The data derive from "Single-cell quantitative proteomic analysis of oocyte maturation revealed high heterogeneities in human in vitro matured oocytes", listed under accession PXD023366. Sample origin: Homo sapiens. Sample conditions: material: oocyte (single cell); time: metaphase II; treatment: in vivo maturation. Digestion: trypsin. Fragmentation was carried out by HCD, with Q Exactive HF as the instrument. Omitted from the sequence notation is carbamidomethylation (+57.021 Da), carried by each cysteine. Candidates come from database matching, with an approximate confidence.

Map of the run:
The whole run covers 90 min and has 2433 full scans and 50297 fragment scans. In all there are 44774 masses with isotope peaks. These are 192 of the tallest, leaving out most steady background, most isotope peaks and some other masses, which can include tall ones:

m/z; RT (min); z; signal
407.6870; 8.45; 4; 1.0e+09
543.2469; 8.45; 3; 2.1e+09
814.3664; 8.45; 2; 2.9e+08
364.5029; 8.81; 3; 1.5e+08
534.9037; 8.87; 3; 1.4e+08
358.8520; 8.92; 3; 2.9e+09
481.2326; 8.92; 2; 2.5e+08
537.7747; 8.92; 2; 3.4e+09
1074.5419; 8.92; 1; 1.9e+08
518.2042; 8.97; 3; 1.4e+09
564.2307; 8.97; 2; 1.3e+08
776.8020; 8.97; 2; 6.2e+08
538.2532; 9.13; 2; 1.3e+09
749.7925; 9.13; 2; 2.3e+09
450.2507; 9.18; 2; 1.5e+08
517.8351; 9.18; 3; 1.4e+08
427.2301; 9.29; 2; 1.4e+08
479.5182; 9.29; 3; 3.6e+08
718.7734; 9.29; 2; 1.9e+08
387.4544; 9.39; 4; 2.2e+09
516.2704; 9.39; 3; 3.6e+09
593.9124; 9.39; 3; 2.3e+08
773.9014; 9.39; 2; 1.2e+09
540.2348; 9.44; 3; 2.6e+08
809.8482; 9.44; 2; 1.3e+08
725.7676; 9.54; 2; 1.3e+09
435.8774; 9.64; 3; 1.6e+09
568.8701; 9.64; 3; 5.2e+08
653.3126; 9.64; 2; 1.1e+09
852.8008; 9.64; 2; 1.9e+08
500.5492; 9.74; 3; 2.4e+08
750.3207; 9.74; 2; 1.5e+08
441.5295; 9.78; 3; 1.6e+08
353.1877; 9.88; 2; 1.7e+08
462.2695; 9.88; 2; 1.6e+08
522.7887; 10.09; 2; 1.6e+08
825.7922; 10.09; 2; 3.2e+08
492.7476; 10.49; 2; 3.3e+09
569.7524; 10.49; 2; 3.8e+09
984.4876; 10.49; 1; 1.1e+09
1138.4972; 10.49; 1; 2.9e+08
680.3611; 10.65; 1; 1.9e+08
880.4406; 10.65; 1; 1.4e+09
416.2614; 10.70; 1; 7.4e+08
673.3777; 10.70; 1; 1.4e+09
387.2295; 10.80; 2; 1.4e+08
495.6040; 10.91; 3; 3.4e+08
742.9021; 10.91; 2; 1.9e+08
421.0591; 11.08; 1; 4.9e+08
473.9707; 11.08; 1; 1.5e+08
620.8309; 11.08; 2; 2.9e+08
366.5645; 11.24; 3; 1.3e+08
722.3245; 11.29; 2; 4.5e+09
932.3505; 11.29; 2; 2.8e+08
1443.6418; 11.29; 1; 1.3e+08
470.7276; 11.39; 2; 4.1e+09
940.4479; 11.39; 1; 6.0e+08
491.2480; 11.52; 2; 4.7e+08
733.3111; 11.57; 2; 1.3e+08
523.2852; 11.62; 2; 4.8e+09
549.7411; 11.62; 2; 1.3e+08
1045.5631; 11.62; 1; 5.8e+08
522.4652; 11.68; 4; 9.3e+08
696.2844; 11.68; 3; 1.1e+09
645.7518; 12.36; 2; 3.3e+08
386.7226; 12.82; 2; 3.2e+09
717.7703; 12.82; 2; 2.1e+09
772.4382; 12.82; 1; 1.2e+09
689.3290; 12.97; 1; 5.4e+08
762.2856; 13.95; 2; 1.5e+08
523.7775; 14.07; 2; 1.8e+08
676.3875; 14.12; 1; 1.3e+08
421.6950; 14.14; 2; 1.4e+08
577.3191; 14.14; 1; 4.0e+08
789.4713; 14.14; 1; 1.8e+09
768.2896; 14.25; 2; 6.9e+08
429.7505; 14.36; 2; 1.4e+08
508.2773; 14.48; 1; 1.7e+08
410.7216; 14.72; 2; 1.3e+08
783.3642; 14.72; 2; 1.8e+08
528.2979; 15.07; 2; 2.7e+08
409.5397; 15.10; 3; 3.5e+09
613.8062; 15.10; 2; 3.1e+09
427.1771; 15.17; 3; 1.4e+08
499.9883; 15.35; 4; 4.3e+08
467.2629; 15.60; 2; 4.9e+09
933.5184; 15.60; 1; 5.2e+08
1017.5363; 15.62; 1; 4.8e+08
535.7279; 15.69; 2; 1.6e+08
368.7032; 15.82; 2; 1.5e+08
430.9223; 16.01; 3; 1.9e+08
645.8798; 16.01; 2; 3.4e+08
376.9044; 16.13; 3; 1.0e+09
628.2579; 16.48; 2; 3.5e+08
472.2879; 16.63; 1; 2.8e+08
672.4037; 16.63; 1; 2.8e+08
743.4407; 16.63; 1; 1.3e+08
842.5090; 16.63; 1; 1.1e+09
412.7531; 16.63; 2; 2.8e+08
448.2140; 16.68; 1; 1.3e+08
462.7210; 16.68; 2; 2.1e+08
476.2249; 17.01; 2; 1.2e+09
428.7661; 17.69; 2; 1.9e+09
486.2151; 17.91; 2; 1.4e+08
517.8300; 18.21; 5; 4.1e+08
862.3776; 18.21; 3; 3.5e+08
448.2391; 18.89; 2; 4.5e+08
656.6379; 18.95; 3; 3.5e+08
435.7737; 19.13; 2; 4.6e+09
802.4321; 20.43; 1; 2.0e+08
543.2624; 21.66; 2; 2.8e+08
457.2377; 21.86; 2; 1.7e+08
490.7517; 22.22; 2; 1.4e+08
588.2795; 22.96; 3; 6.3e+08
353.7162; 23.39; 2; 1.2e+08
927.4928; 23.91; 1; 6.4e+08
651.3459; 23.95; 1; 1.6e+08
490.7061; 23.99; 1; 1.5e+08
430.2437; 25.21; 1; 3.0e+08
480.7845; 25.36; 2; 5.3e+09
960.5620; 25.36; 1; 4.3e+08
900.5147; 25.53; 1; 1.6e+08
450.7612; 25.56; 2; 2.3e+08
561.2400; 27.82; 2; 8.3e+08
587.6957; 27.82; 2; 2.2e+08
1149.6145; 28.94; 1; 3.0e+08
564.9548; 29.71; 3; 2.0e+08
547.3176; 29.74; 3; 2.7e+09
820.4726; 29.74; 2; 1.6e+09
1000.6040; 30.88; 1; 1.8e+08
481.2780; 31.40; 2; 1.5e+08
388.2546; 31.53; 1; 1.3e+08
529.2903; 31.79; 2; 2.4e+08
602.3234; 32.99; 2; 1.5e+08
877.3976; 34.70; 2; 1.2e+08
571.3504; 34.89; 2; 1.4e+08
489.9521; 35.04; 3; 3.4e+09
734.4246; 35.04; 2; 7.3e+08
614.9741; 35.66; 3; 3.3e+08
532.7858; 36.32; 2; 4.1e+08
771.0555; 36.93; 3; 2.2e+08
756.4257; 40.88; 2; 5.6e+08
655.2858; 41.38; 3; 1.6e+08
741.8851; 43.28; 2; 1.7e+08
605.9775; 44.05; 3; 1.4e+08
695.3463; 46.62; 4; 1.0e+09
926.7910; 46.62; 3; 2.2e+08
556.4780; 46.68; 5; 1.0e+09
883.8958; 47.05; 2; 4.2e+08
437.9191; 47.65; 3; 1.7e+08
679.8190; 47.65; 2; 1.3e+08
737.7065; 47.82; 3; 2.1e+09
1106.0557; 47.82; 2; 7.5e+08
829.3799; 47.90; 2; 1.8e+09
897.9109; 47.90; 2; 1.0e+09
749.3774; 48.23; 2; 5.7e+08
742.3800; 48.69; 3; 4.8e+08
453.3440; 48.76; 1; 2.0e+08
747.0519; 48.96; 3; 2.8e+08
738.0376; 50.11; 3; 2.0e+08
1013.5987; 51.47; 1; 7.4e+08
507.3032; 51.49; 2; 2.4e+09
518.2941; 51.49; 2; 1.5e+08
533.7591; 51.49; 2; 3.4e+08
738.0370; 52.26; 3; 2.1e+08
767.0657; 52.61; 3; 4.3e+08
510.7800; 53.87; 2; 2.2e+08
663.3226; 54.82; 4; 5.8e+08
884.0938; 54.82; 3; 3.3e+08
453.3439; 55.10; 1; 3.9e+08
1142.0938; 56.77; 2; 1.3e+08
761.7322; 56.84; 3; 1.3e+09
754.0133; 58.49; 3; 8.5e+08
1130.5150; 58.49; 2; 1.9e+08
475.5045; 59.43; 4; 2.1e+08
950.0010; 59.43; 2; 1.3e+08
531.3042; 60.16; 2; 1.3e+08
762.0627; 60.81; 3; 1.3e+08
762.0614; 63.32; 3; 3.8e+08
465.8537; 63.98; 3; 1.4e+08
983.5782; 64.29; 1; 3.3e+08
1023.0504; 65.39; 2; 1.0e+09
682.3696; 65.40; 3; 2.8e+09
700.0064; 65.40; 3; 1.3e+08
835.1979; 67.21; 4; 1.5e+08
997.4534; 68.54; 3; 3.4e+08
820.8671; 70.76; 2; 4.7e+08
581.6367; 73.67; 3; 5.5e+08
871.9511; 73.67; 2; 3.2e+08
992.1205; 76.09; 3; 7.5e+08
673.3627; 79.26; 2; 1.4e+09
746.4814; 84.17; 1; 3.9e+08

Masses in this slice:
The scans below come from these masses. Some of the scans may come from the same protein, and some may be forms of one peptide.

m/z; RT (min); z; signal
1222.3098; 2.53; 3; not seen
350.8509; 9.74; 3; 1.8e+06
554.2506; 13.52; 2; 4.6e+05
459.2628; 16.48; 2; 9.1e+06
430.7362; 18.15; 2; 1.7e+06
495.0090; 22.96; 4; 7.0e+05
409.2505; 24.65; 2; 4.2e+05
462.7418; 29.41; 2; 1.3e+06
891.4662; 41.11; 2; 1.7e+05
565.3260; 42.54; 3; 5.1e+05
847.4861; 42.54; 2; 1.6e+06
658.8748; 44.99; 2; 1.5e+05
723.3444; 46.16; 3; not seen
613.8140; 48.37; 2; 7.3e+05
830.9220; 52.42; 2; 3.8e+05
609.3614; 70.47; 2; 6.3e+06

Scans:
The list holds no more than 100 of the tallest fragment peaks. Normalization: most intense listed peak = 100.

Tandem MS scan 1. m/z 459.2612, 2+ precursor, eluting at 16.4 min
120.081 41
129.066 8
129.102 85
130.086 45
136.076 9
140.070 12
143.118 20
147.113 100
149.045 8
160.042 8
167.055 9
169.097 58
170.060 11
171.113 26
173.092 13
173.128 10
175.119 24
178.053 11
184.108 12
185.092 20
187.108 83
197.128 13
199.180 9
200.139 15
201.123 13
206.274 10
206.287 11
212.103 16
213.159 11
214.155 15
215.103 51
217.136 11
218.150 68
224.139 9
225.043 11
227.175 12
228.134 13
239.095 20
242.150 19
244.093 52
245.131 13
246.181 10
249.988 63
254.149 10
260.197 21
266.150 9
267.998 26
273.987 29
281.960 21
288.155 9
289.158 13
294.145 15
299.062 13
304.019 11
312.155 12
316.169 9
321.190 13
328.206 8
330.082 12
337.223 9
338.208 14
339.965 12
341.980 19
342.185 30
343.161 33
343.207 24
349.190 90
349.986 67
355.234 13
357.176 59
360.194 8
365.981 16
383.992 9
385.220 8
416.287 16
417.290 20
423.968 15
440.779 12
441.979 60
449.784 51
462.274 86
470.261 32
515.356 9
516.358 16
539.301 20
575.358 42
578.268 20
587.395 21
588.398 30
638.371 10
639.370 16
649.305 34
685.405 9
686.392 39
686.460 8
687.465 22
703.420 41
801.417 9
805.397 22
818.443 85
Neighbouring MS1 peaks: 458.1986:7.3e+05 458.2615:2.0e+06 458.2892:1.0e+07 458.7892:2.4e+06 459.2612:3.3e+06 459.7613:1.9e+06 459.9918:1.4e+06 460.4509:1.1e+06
Call: VDQIIMAK
Match confidence: very high, 99%
Protein: T-complex protein 1 subunit theta (CCT8, P50990)
Matched peaks:
- y1 +K, 147.11
- y2 +A, 218.15
- y3 +M, 349.19
- y4 +I, 462.27
- y5 +I, 575.36
- y6 +Q, 703.42
- y7 +D, 818.44
- b2 +VD, 215.10
- b3 +Q, 343.16
- y1-H2O, 129.10
- y1-NH3, 130.09
- y2-H2O, 200.14
- y2-NH3, 201.12
- y6-NH3, 686.39
- y7-NH3, 801.42
- a2, 187.11
- internal IMA, 316.17
- internal QII, 355.23
- internal DQI, 357.18
- internal DQII, 470.26

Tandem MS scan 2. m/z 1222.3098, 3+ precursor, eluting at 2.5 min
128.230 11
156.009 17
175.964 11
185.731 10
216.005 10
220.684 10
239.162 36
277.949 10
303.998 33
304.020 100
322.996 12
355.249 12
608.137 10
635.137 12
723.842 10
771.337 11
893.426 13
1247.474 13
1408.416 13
Call: no peptide assigned

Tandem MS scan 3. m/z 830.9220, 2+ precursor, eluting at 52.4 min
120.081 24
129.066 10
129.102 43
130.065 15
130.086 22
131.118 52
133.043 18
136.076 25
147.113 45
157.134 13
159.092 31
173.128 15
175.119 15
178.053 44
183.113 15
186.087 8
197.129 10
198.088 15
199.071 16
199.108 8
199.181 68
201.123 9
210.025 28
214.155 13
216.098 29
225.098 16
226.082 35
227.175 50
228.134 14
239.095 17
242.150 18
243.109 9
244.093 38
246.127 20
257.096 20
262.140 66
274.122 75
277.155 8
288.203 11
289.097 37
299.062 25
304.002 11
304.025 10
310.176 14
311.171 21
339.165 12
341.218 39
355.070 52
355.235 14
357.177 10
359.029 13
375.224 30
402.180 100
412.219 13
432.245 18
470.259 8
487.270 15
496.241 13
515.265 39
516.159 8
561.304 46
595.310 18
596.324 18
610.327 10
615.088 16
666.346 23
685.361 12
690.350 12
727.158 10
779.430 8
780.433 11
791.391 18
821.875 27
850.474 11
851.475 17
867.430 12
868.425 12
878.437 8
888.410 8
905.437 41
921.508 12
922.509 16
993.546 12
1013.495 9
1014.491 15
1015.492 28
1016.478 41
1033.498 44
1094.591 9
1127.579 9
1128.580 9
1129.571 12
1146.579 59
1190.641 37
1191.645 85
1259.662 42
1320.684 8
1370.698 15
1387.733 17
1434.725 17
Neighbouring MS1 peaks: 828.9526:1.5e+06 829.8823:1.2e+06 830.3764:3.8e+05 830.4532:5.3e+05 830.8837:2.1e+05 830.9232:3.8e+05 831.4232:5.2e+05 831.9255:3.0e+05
Call: LCQLLQNTEWIDK
Match confidence: very high, 99%
Protein: Probable inactive 1-aminocyclopropane-1-carboxylate synthase-like protein 2 (ACCSL, Q4AC99)
Matched peaks:
- y1 +K, 147.11
- y2 +D, 262.14
- y3 +I, 375.22
- y4 +W, 561.30
- y5 +E, 690.35
- y6 +T, 791.39
- y7 +N, 905.44
- y8 +Q, 1033.50
- y9 +L, 1146.58
- y10 +L, 1259.66
- y11 +Q, 1387.73
- b2 +LC, 274.12
- b3 +Q, 402.18
- b4 +L, 515.27
- y1-H2O, 129.10
- y1-NH3, 130.09
- y7-NH3, 888.41
- y8-H2O, 1015.49
- y8-NH3, 1016.48
- y11-NH3, 1370.70
- y11-H2O^2, 685.36
- a2, 246.13
- a4, 487.27
- internal QLL, 355.24
- imm C(cam), 133.04
- imm W, 159.09

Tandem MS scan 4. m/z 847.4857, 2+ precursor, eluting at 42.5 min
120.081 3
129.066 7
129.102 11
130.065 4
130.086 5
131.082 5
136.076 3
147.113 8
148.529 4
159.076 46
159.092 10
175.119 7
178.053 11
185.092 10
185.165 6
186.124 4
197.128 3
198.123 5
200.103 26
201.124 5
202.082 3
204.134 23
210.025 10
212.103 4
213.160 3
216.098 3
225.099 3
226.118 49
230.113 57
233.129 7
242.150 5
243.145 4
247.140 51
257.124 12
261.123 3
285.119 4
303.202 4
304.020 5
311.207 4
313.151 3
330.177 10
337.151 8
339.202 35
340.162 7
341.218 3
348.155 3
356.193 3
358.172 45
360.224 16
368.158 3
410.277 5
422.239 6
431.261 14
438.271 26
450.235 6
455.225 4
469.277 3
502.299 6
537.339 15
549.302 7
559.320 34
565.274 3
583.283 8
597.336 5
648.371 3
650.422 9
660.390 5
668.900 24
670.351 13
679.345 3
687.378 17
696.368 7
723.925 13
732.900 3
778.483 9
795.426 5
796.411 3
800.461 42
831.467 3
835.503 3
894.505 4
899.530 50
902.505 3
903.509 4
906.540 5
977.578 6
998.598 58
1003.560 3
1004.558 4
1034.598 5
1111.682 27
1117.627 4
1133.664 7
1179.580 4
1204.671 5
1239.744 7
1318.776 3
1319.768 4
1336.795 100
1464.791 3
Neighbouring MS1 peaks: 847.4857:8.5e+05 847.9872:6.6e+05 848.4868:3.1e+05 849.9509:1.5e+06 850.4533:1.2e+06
Call: TGAQPQIVVLQGAAGVGK
Match confidence: very high, 99%
Protein: NACHT, LRR and PYD domains-containing protein 14 (NLRP14, Q86W24)
Matched peaks:
- y1 +K, 147.11
- y2 +G, 204.13
- y3 +V, 303.20
- y4 +G, 360.22
- y5 +A, 431.26
- y6 +A, 502.30
- y7 +G, 559.32
- y8 +Q, 687.38
- y9 +L, 800.46
- y10 +V, 899.53
- y11 +V, 998.60
- y12 +I, 1111.68
- y13 +Q, 1239.74
- y14 +P, 1336.80
- y14^2, 668.90
- b2 +TG, 159.08
- b3 +A, 230.11
- b4 +Q, 358.17
- b5 +P, 455.23
- b6 +Q, 583.28
- b7 +I, 696.37
- b9 +VV, 894.51
- y1-H2O, 129.10
- y1-NH3, 130.09
- y2-H2O, 186.12
- y8-NH3, 670.35
- y14-NH3, 1319.77
- y14-NH3^2, 660.39
- b3-H2O, 212.10
- b4-H2O, 340.16
- b6-H2O, 565.27
- b7-NH3, 679.35
- b11-H2O, 1117.63
- a2, 131.08
- a4, 330.18
- internal GA, 129.07
- internal IV-CO, 185.17
- internal QP-CO, 198.12
- internal AQ, 200.10
- internal IV, 213.16
- internal QP, 226.12
- internal QI, 242.15
- internal GAQ, 257.12
- internal PQI, 339.20
- internal QIV, 341.22
- internal PQIV, 438.27
- internal PQIVV, 537.34
- internal PQIVVL, 650.42

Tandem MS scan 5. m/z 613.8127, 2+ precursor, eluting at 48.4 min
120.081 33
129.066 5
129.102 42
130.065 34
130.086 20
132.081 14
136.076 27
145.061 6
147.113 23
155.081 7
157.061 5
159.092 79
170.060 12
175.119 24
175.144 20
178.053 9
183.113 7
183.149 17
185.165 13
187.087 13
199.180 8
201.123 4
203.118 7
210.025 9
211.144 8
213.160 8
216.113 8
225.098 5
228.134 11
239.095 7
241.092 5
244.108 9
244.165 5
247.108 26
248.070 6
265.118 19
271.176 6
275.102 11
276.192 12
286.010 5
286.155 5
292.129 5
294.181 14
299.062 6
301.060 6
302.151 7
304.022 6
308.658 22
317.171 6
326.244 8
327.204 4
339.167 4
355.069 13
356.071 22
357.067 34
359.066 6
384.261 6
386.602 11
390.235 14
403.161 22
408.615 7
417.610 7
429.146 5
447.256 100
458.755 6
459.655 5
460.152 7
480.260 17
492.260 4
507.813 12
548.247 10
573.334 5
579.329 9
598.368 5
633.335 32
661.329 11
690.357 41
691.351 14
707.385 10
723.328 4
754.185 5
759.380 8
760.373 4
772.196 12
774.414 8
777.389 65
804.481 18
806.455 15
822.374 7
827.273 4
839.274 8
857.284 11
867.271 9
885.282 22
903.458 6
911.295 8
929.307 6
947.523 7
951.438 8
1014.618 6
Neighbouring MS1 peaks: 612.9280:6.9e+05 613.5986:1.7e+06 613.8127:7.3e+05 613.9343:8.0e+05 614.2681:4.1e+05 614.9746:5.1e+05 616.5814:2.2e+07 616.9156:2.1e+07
Call: EYQVQVWFK
Match confidence: very high, 99%
Protein: Tetra-peptide repeat homeobox-like protein (TPRXL, Q17RH7)
Matched peaks:
- y1 +K, 147.11
- y2 +F, 294.18
- y3 +W, 480.26
- y4 +V, 579.33
- y5 +Q, 707.39
- y6 +V, 806.46
- y1-H2O, 129.10
- y1-NH3, 130.09
- y5-NH3, 690.36
- b2-H2O, 275.10
- b3-H2O, 403.16
- a2, 265.12
- internal VQV, 327.20
- imm F, 120.08
- imm Y, 136.08
- imm W, 159.09

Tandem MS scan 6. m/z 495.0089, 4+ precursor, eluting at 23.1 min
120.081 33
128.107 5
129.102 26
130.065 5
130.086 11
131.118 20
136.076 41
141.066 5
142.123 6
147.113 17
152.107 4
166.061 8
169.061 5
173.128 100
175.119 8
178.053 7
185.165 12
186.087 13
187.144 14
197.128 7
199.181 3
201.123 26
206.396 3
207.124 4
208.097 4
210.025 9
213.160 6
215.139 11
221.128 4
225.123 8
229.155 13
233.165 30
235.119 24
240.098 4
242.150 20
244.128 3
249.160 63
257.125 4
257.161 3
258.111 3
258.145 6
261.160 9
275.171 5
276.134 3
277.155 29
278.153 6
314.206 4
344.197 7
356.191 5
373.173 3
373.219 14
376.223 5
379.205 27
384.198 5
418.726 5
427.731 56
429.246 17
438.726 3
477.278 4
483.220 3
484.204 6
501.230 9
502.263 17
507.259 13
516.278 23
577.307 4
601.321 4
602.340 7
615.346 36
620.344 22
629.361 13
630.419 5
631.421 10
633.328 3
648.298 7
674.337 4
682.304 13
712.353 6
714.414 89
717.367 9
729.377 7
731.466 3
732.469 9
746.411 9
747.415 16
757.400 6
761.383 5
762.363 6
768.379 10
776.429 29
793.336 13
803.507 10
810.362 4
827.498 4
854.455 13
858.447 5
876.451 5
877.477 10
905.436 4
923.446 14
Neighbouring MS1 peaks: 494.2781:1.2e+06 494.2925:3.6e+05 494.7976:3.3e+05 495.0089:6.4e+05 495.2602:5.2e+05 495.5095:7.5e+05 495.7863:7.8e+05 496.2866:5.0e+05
Call: SLLQSTSYKDPHLTQMK
Match confidence: very high, 99%
Protein: NACHT, LRR and PYD domains-containing protein 14 (NLRP14, Q86W24)
Matched peaks:
- y1 +K, 147.11
- y2 +M, 278.15
- y4 +TQ, 507.26
- y5 +L, 620.34
- y6 +H, 757.40
- y6^2, 379.21
- y7 +P, 854.46
- y7^2, 427.73
- y11^2, 674.34
- y13^2 +ST, 768.38
- b2 +SL, 201.12
- b3 +L, 314.21
- y1-H2O, 129.10
- y1-NH3, 130.09
- y7-H2O^2, 418.73
- a2, 173.13
- internal PHLTQ, 577.31
- imm Y, 136.08

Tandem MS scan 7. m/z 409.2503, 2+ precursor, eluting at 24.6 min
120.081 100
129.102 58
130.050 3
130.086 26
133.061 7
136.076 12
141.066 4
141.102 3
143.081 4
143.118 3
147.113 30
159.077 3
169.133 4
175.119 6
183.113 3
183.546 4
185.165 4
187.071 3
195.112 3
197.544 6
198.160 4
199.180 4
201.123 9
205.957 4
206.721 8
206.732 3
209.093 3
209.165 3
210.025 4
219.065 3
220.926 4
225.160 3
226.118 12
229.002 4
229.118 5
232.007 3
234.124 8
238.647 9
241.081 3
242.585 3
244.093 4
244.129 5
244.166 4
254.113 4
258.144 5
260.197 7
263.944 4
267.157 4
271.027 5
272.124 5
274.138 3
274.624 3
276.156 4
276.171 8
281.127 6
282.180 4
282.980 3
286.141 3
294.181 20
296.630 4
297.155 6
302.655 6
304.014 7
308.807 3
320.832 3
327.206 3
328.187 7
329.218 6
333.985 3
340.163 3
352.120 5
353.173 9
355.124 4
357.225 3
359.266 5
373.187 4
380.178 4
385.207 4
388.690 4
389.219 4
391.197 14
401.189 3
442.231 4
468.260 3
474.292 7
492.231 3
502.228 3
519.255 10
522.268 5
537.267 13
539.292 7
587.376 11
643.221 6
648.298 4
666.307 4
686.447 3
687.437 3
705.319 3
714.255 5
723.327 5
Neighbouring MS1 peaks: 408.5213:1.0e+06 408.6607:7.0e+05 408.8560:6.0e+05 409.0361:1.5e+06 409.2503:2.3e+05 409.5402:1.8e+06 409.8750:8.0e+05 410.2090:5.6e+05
Call: MVIDVIK
Match confidence: high, 90%
Protein: Structural maintenance of chromosomes protein 1B (SMC1B, Q8NDV3)
Matched peaks:
- y1 +K, 147.11
- y2 +I, 260.20
- y3 +V, 359.27
- y4 +D, 474.29
- y5 +I, 587.38
- y6 +V, 686.45
- y1-H2O, 129.10
- y1-NH3, 130.09

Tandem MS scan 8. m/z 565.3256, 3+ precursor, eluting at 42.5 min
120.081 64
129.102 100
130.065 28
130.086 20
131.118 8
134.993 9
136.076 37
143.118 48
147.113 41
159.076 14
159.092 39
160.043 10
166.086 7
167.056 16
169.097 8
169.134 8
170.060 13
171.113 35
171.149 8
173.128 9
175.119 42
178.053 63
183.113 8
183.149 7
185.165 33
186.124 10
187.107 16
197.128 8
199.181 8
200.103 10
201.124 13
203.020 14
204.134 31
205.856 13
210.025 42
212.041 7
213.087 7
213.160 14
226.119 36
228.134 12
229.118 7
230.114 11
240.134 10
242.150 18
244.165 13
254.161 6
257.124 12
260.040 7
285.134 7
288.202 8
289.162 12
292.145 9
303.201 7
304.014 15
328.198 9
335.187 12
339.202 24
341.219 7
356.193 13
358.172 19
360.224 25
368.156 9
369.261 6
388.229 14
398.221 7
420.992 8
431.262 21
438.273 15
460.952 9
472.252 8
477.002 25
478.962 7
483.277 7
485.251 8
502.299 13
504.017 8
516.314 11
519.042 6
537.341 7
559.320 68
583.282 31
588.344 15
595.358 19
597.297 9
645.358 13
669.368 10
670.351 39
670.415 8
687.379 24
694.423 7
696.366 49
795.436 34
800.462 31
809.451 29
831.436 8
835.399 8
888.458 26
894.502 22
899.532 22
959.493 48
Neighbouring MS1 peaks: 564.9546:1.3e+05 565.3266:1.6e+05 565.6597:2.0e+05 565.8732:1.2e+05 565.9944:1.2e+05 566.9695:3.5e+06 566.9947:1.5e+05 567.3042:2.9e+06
Same neutral mass as scan 4, in a different charge state and at about the same time. Shared peaks include that scan's y3, y4, y5, y6, y7, y8, y9 and y10.
Call: TGAQPQIVVLQGAAGVGK
Match confidence: very high, 99%
Protein: NACHT, LRR and PYD domains-containing protein 14 (NLRP14, Q86W24)
Matched peaks:
- y1 +K, 147.11
- y2 +G, 204.13
- y3 +V, 303.20
- y4 +G, 360.22
- y5 +A, 431.26
- y6 +A, 502.30
- y7 +G, 559.32
- y8 +Q, 687.38
- y9 +L, 800.46
- y10 +V, 899.53
- b2 +TG, 159.08
- b3 +A, 230.11
- b4 +Q, 358.17
- b6 +PQ, 583.28
- b7 +I, 696.37
- b8 +V, 795.44
- b9 +V, 894.50
- y1-H2O, 129.10
- y1-NH3, 130.09
- y2-H2O, 186.12
- y2-NH3, 187.11
- y8-NH3, 670.35
- internal GAA, 200.10
- internal AGV, 228.13
- internal GAQ, 257.12
- internal PQI, 339.20
- internal QIV, 341.22
- internal PQIV, 438.27
- internal PQIVV, 537.34

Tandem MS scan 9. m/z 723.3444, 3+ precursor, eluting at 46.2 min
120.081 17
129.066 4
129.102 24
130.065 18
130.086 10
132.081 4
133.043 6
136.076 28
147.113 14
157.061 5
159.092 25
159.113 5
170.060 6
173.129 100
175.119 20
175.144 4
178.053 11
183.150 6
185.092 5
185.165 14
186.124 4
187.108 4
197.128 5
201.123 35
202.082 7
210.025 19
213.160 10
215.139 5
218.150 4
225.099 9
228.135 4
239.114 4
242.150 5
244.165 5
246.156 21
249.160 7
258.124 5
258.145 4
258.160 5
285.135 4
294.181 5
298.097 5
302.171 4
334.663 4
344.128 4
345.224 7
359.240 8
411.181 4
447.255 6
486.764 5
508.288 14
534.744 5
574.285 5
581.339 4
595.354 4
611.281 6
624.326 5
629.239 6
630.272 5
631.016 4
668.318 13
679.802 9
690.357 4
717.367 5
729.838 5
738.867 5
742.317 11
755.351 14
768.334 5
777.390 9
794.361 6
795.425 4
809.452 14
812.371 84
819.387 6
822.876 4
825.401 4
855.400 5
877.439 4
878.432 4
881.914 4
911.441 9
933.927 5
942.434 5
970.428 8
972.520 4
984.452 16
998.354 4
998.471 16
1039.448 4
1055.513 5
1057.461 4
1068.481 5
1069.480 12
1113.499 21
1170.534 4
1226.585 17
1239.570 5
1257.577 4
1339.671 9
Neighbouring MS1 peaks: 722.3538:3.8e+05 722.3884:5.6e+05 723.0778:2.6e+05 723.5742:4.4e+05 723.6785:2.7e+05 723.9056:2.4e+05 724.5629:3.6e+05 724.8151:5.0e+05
Call: SLTTECHLLDSVGSCYVAR
Match confidence: very high, 99%
Protein: a variant or close relative of Disks large-associated protein 5 (DLGAP5, Q15398)
Matched peaks:
- y1 +R, 175.12
- y2 +A, 246.16
- y3 +V, 345.22
- y4 +Y, 508.29
- y5 +C, 668.32
- y5^2, 334.66
- y6 +S, 755.35
- y7 +G, 812.37
- y8 +V, 911.44
- y9 +S, 998.47
- y10 +D, 1113.50
- y11 +L, 1226.59
- y12 +L, 1339.67
- y13^2 +H, 738.87
- y16^2 +TEC, 933.93
- y17^2 +T, 984.45
- b2 +SL, 201.12
- b3 +T, 302.17
- b8, 942.43
- b9 +L, 1055.51
- b11 +DS, 1257.58
- y7-H2O, 794.36
- b11-H2O, 1239.57
- a2, 173.13
- internal SV-CO, 159.11
- internal SV, 187.11
- internal LT-H2O, 197.13
- internal LT, 215.14
- internal CH, 298.10
- internal CHL, 411.18
- imm C(cam), 133.04
- imm Y, 136.08

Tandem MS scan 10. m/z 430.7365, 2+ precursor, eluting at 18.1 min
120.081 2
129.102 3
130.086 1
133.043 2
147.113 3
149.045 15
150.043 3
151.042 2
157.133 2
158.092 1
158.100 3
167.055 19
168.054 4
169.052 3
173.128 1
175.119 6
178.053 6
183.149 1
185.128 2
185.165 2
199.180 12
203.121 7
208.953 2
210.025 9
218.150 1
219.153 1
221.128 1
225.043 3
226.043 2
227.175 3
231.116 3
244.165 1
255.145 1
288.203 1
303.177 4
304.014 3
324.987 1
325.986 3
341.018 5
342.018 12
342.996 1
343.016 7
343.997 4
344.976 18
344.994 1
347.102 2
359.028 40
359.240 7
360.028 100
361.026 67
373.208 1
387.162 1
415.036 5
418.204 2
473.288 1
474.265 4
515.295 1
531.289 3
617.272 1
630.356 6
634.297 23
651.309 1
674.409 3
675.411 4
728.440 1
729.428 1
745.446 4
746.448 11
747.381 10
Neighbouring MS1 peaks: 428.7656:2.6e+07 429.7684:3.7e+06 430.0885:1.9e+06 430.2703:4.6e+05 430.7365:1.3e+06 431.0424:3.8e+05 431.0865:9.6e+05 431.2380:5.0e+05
Call: ILCDALR
Match confidence: high, 90%
Protein: NACHT, LRR and PYD domains-containing protein 14 (NLRP14, Q86W24)
Matched peaks:
- y1 +R, 175.12
- y2 +L, 288.20
- y3 +A, 359.24
- y4 +D, 474.27
- y5 +C, 634.30
- y6 +L, 747.38
- b2 +IL, 227.18
- y1-NH3, 158.09
- y5-NH3, 617.27
- a2, 199.18
- imm C(cam), 133.04

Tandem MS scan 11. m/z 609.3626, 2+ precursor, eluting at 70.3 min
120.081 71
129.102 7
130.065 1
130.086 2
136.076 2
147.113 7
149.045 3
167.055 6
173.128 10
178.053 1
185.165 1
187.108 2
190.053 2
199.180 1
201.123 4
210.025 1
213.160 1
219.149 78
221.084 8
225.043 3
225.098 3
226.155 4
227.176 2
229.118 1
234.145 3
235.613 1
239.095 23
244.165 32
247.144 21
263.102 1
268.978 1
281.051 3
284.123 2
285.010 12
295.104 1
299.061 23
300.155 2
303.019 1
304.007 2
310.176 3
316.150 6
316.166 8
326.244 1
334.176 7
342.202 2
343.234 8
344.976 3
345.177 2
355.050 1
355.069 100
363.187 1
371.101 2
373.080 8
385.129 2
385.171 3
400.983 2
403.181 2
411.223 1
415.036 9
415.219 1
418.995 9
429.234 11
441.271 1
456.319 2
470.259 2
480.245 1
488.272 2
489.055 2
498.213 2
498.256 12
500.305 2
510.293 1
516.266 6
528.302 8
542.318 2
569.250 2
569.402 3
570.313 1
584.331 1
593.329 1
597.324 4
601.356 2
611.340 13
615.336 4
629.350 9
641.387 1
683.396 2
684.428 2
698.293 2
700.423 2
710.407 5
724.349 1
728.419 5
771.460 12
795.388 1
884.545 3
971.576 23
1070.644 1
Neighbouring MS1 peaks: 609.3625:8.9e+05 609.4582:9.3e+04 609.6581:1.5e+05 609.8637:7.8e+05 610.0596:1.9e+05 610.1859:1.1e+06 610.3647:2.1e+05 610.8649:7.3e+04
Call: FVSISDLLVPK
Match confidence: very high, 99%
Protein: Rab GDP dissociation inhibitor beta (GDI2, P50395)
Matched peaks:
- y1 +K, 147.11
- y2 +P, 244.17
- y3 +V, 343.23
- y4 +L, 456.32
- y5 +L, 569.40
- y6 +D, 684.43
- y7 +S, 771.46
- y8 +I, 884.55
- y9 +S, 971.58
- y10 +V, 1070.64
- b2 +FV, 247.14
- b3 +S, 334.18
- y1-H2O, 129.10
- y1-NH3, 130.09
- y2-H2O, 226.16
- b3-H2O, 316.17
- a2, 219.15
- internal SI-CO, 173.13
- internal LV-CO, 185.17
- internal VS, 187.11
- internal LL-CO, 199.18
- internal SI, 201.12
- internal LV, 213.16
- internal LL, 227.18
- internal DL, 229.12
- internal ISD, 316.15
- internal LLV, 326.24
- internal DLL, 342.20
- internal SISD, 403.18
- internal ISDL, 429.23
- internal DLLV, 441.27
- imm F, 120.08

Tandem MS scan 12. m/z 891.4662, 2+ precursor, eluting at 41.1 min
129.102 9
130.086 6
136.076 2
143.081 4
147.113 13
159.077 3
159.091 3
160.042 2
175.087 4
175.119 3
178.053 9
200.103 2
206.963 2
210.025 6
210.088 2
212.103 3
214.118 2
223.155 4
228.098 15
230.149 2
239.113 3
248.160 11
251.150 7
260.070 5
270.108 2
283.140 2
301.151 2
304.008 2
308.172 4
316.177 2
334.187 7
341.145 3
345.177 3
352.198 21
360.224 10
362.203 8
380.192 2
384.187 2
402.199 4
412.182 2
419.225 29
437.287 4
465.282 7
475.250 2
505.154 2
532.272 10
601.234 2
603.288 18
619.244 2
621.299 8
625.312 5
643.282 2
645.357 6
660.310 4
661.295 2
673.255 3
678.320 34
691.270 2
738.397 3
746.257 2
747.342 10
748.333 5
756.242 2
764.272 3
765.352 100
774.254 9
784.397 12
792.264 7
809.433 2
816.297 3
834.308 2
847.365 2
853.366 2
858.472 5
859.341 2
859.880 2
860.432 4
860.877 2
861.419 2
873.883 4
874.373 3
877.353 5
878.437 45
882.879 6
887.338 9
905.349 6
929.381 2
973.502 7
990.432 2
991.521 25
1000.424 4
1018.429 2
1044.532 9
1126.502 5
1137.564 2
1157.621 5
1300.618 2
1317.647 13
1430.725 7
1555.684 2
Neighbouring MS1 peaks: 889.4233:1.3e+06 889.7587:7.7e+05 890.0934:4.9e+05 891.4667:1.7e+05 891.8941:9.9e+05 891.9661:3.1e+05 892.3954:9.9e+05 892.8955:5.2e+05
Call: LTHLCLADNVLGDGGVK
Match confidence: very high, 99%
Protein: NACHT, LRR and PYD domains-containing protein 14 (NLRP14, Q86W24)
Matched peaks:
- y1 +K, 147.11
- y4 +GGV, 360.22
- y5 +D, 475.25
- y6 +G, 532.27
- y7 +L, 645.36
- y9 +NV, 858.47
- y10 +D, 973.50
- y11 +A, 1044.53
- y12 +L, 1157.62
- y13 +C, 1317.65
- y14 +L, 1430.73
- y15^2 +H, 784.40
- b3 +LTH, 352.20
- b4 +L, 465.28
- b5 +C, 625.31
- b6 +L, 738.40
- b7 +A, 809.43
- b10 +DNV, 1137.56
- y1-H2O, 129.10
- y1-NH3, 130.09
- y13-NH3, 1300.62
- b3-H2O, 334.19
- a4, 437.29
- internal GGV, 214.12

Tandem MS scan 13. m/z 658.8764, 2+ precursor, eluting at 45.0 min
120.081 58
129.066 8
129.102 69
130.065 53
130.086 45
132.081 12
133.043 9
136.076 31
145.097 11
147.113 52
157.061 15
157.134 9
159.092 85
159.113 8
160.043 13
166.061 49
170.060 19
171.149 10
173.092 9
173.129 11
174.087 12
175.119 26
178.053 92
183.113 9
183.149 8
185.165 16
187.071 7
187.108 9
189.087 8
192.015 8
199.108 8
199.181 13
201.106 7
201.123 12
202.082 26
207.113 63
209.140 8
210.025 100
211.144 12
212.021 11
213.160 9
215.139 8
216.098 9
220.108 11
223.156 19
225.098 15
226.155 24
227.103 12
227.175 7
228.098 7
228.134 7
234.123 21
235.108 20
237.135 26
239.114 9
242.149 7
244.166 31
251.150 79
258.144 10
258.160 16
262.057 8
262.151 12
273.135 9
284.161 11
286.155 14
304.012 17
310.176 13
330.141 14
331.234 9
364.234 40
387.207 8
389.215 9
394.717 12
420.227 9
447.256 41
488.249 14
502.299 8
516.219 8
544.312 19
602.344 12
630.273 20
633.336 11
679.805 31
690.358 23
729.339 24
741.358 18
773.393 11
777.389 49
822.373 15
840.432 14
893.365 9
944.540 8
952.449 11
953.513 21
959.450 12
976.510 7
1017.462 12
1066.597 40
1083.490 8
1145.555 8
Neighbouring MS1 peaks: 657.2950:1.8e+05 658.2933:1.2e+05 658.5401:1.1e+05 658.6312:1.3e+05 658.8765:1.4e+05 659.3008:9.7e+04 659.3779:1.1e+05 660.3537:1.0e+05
Call: IHLLVSSFCLK
Match confidence: very high, 99%
Protein: NACHT, LRR and PYD domains-containing protein 14 (NLRP14, Q86W24)
Matched peaks:
- y1 +K, 147.11
- y3 +CL, 420.23
- y6 +SSF, 741.36
- y7 +V, 840.43
- y8 +L, 953.51
- y9 +L, 1066.60
- b2 +IH, 251.15
- b3 +L, 364.23
- y1-H2O, 129.10
- y1-NH3, 130.09
- a2, 223.16
- imm F, 120.08
- imm C(cam), 133.04

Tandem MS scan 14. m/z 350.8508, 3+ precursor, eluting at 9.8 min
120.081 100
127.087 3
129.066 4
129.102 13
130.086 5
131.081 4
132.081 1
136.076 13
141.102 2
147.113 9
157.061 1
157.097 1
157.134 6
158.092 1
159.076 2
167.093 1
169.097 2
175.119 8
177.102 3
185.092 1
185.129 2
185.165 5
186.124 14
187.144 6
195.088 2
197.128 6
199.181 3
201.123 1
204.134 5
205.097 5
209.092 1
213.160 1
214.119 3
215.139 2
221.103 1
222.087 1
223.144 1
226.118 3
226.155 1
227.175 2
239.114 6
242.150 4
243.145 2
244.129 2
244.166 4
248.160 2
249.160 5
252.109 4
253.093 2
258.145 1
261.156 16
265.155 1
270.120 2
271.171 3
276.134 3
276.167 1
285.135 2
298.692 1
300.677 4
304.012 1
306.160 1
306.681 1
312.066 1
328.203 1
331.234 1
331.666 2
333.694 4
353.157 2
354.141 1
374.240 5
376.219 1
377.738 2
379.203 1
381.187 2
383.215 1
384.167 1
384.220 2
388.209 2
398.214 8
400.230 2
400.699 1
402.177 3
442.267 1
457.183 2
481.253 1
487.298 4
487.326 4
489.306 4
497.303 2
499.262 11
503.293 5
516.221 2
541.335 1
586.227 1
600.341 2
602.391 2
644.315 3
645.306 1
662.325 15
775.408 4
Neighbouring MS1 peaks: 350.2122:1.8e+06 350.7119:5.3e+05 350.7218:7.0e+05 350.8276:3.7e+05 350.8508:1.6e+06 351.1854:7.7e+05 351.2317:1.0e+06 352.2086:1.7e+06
Call: FGALYTHNK
Match confidence: very high, 99%
Protein: Probable inactive 1-aminocyclopropane-1-carboxylate synthase-like protein 2 (ACCSL, Q4AC99)
Matched peaks:
- y1 +K, 147.11
- y2 +N, 261.16
- y2^2, 131.08
- y3 +H, 398.21
- y4 +T, 499.26
- y5 +Y, 662.33
- y5^2, 331.67
- y6 +L, 775.41
- y6^2, 388.21
- b2 +FG, 205.10
- b3 +A, 276.13
- y1-H2O, 129.10
- y1-NH3, 130.09
- y2-H2O, 243.15
- y2-NH3, 244.13
- y3-NH3, 381.19
- y4-H2O, 481.25
- y5-H2O, 644.32
- y6-H2O^2, 379.20
- a2, 177.10
- internal GA, 129.07
- internal AL-CO, 157.13
- internal AL, 185.13
- internal TH-H2O, 221.10
- internal TH, 239.11
- internal GAL, 242.15
- internal HN, 252.11
- internal THN, 353.16
- internal YTH-H2O, 384.17
- internal YTH, 402.18
- internal YTHN, 516.22
- imm F, 120.08
- imm Y, 136.08

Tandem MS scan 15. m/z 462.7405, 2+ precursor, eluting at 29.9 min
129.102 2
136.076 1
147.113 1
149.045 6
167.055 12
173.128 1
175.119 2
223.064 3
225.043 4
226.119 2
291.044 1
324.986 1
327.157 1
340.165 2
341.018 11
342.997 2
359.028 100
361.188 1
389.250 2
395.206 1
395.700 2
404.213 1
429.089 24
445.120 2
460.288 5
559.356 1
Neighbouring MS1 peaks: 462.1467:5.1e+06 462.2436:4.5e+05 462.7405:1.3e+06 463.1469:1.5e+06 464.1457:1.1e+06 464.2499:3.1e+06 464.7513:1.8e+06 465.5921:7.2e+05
Call: QPPCLGPR
Match confidence: high, 90%
Protein: Glycolipid transfer protein domain-containing protein 2 (GLTPD2, A6NH11)
Matched peaks:
- y1 +R, 175.12
- b2 +QP, 226.12

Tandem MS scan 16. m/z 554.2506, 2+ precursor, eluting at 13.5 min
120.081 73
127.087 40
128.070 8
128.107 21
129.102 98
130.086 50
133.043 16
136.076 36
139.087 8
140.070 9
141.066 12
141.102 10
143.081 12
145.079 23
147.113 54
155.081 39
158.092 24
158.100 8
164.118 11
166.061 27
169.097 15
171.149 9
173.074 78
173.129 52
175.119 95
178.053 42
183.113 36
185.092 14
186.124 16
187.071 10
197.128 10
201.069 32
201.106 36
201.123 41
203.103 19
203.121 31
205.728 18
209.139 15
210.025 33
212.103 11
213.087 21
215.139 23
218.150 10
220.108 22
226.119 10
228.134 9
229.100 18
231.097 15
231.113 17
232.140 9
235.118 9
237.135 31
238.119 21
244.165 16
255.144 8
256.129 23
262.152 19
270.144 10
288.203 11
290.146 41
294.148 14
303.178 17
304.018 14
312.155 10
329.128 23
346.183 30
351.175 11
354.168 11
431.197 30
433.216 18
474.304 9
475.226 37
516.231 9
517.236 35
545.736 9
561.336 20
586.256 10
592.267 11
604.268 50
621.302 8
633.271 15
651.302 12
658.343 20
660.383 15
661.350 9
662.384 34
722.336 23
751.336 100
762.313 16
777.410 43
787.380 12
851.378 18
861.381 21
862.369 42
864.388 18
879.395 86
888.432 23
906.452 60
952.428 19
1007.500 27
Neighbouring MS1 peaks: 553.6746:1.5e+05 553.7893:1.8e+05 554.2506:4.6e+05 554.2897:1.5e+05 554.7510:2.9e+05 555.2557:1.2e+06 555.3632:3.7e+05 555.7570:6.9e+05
Call: no confident match

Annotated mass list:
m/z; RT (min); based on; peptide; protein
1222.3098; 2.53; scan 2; unknown; -
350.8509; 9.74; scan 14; FGALYTHNK; ACCSL
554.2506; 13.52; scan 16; unknown; -
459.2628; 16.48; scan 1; VDQIIMAK; CCT8
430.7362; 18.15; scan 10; ILCDALR; NLRP14
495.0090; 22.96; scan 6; SLLQSTSYKDPHLTQMK; NLRP14
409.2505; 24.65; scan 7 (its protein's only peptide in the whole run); MVIDVIK; SMC1B (rests on one peptide)
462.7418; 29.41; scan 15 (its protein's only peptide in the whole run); QPPCLGPR; GLTPD2 (rests on one peptide)
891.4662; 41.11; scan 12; LTHLCLADNVLGDGGVK; NLRP14
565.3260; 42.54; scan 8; TGAQPQIVVLQGAAGVGK; NLRP14
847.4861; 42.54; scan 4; TGAQPQIVVLQGAAGVGK; NLRP14
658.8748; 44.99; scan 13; IHLLVSSFCLK; NLRP14
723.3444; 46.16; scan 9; SLTTECHLLDSVGSCYVAR; a variant or close relative of DLGAP5
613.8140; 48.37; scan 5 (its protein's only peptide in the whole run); EYQVQVWFK; TPRXL (rests on one peptide)
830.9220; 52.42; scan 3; LCQLLQNTEWIDK; ACCSL
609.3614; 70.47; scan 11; FVSISDLLVPK; GDI2

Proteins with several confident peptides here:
- Scans 3 and 14: 2 peptides of Probable inactive 1-aminocyclopropane-1-carboxylate synthase-like protein 2 (ACCSL, Q4AC99). These scans cover residues 404-412 and 435-447 of its 568 residues.
- Scans 4, 6, 8, 10, 12 and 13: 5 peptides of NACHT, LRR and PYD domains-containing protein 14 (NLRP14, Q86W24). These scans cover residues 172-189, 513-529, 613-623, 845-861 and 976-982 of its 1093 residues.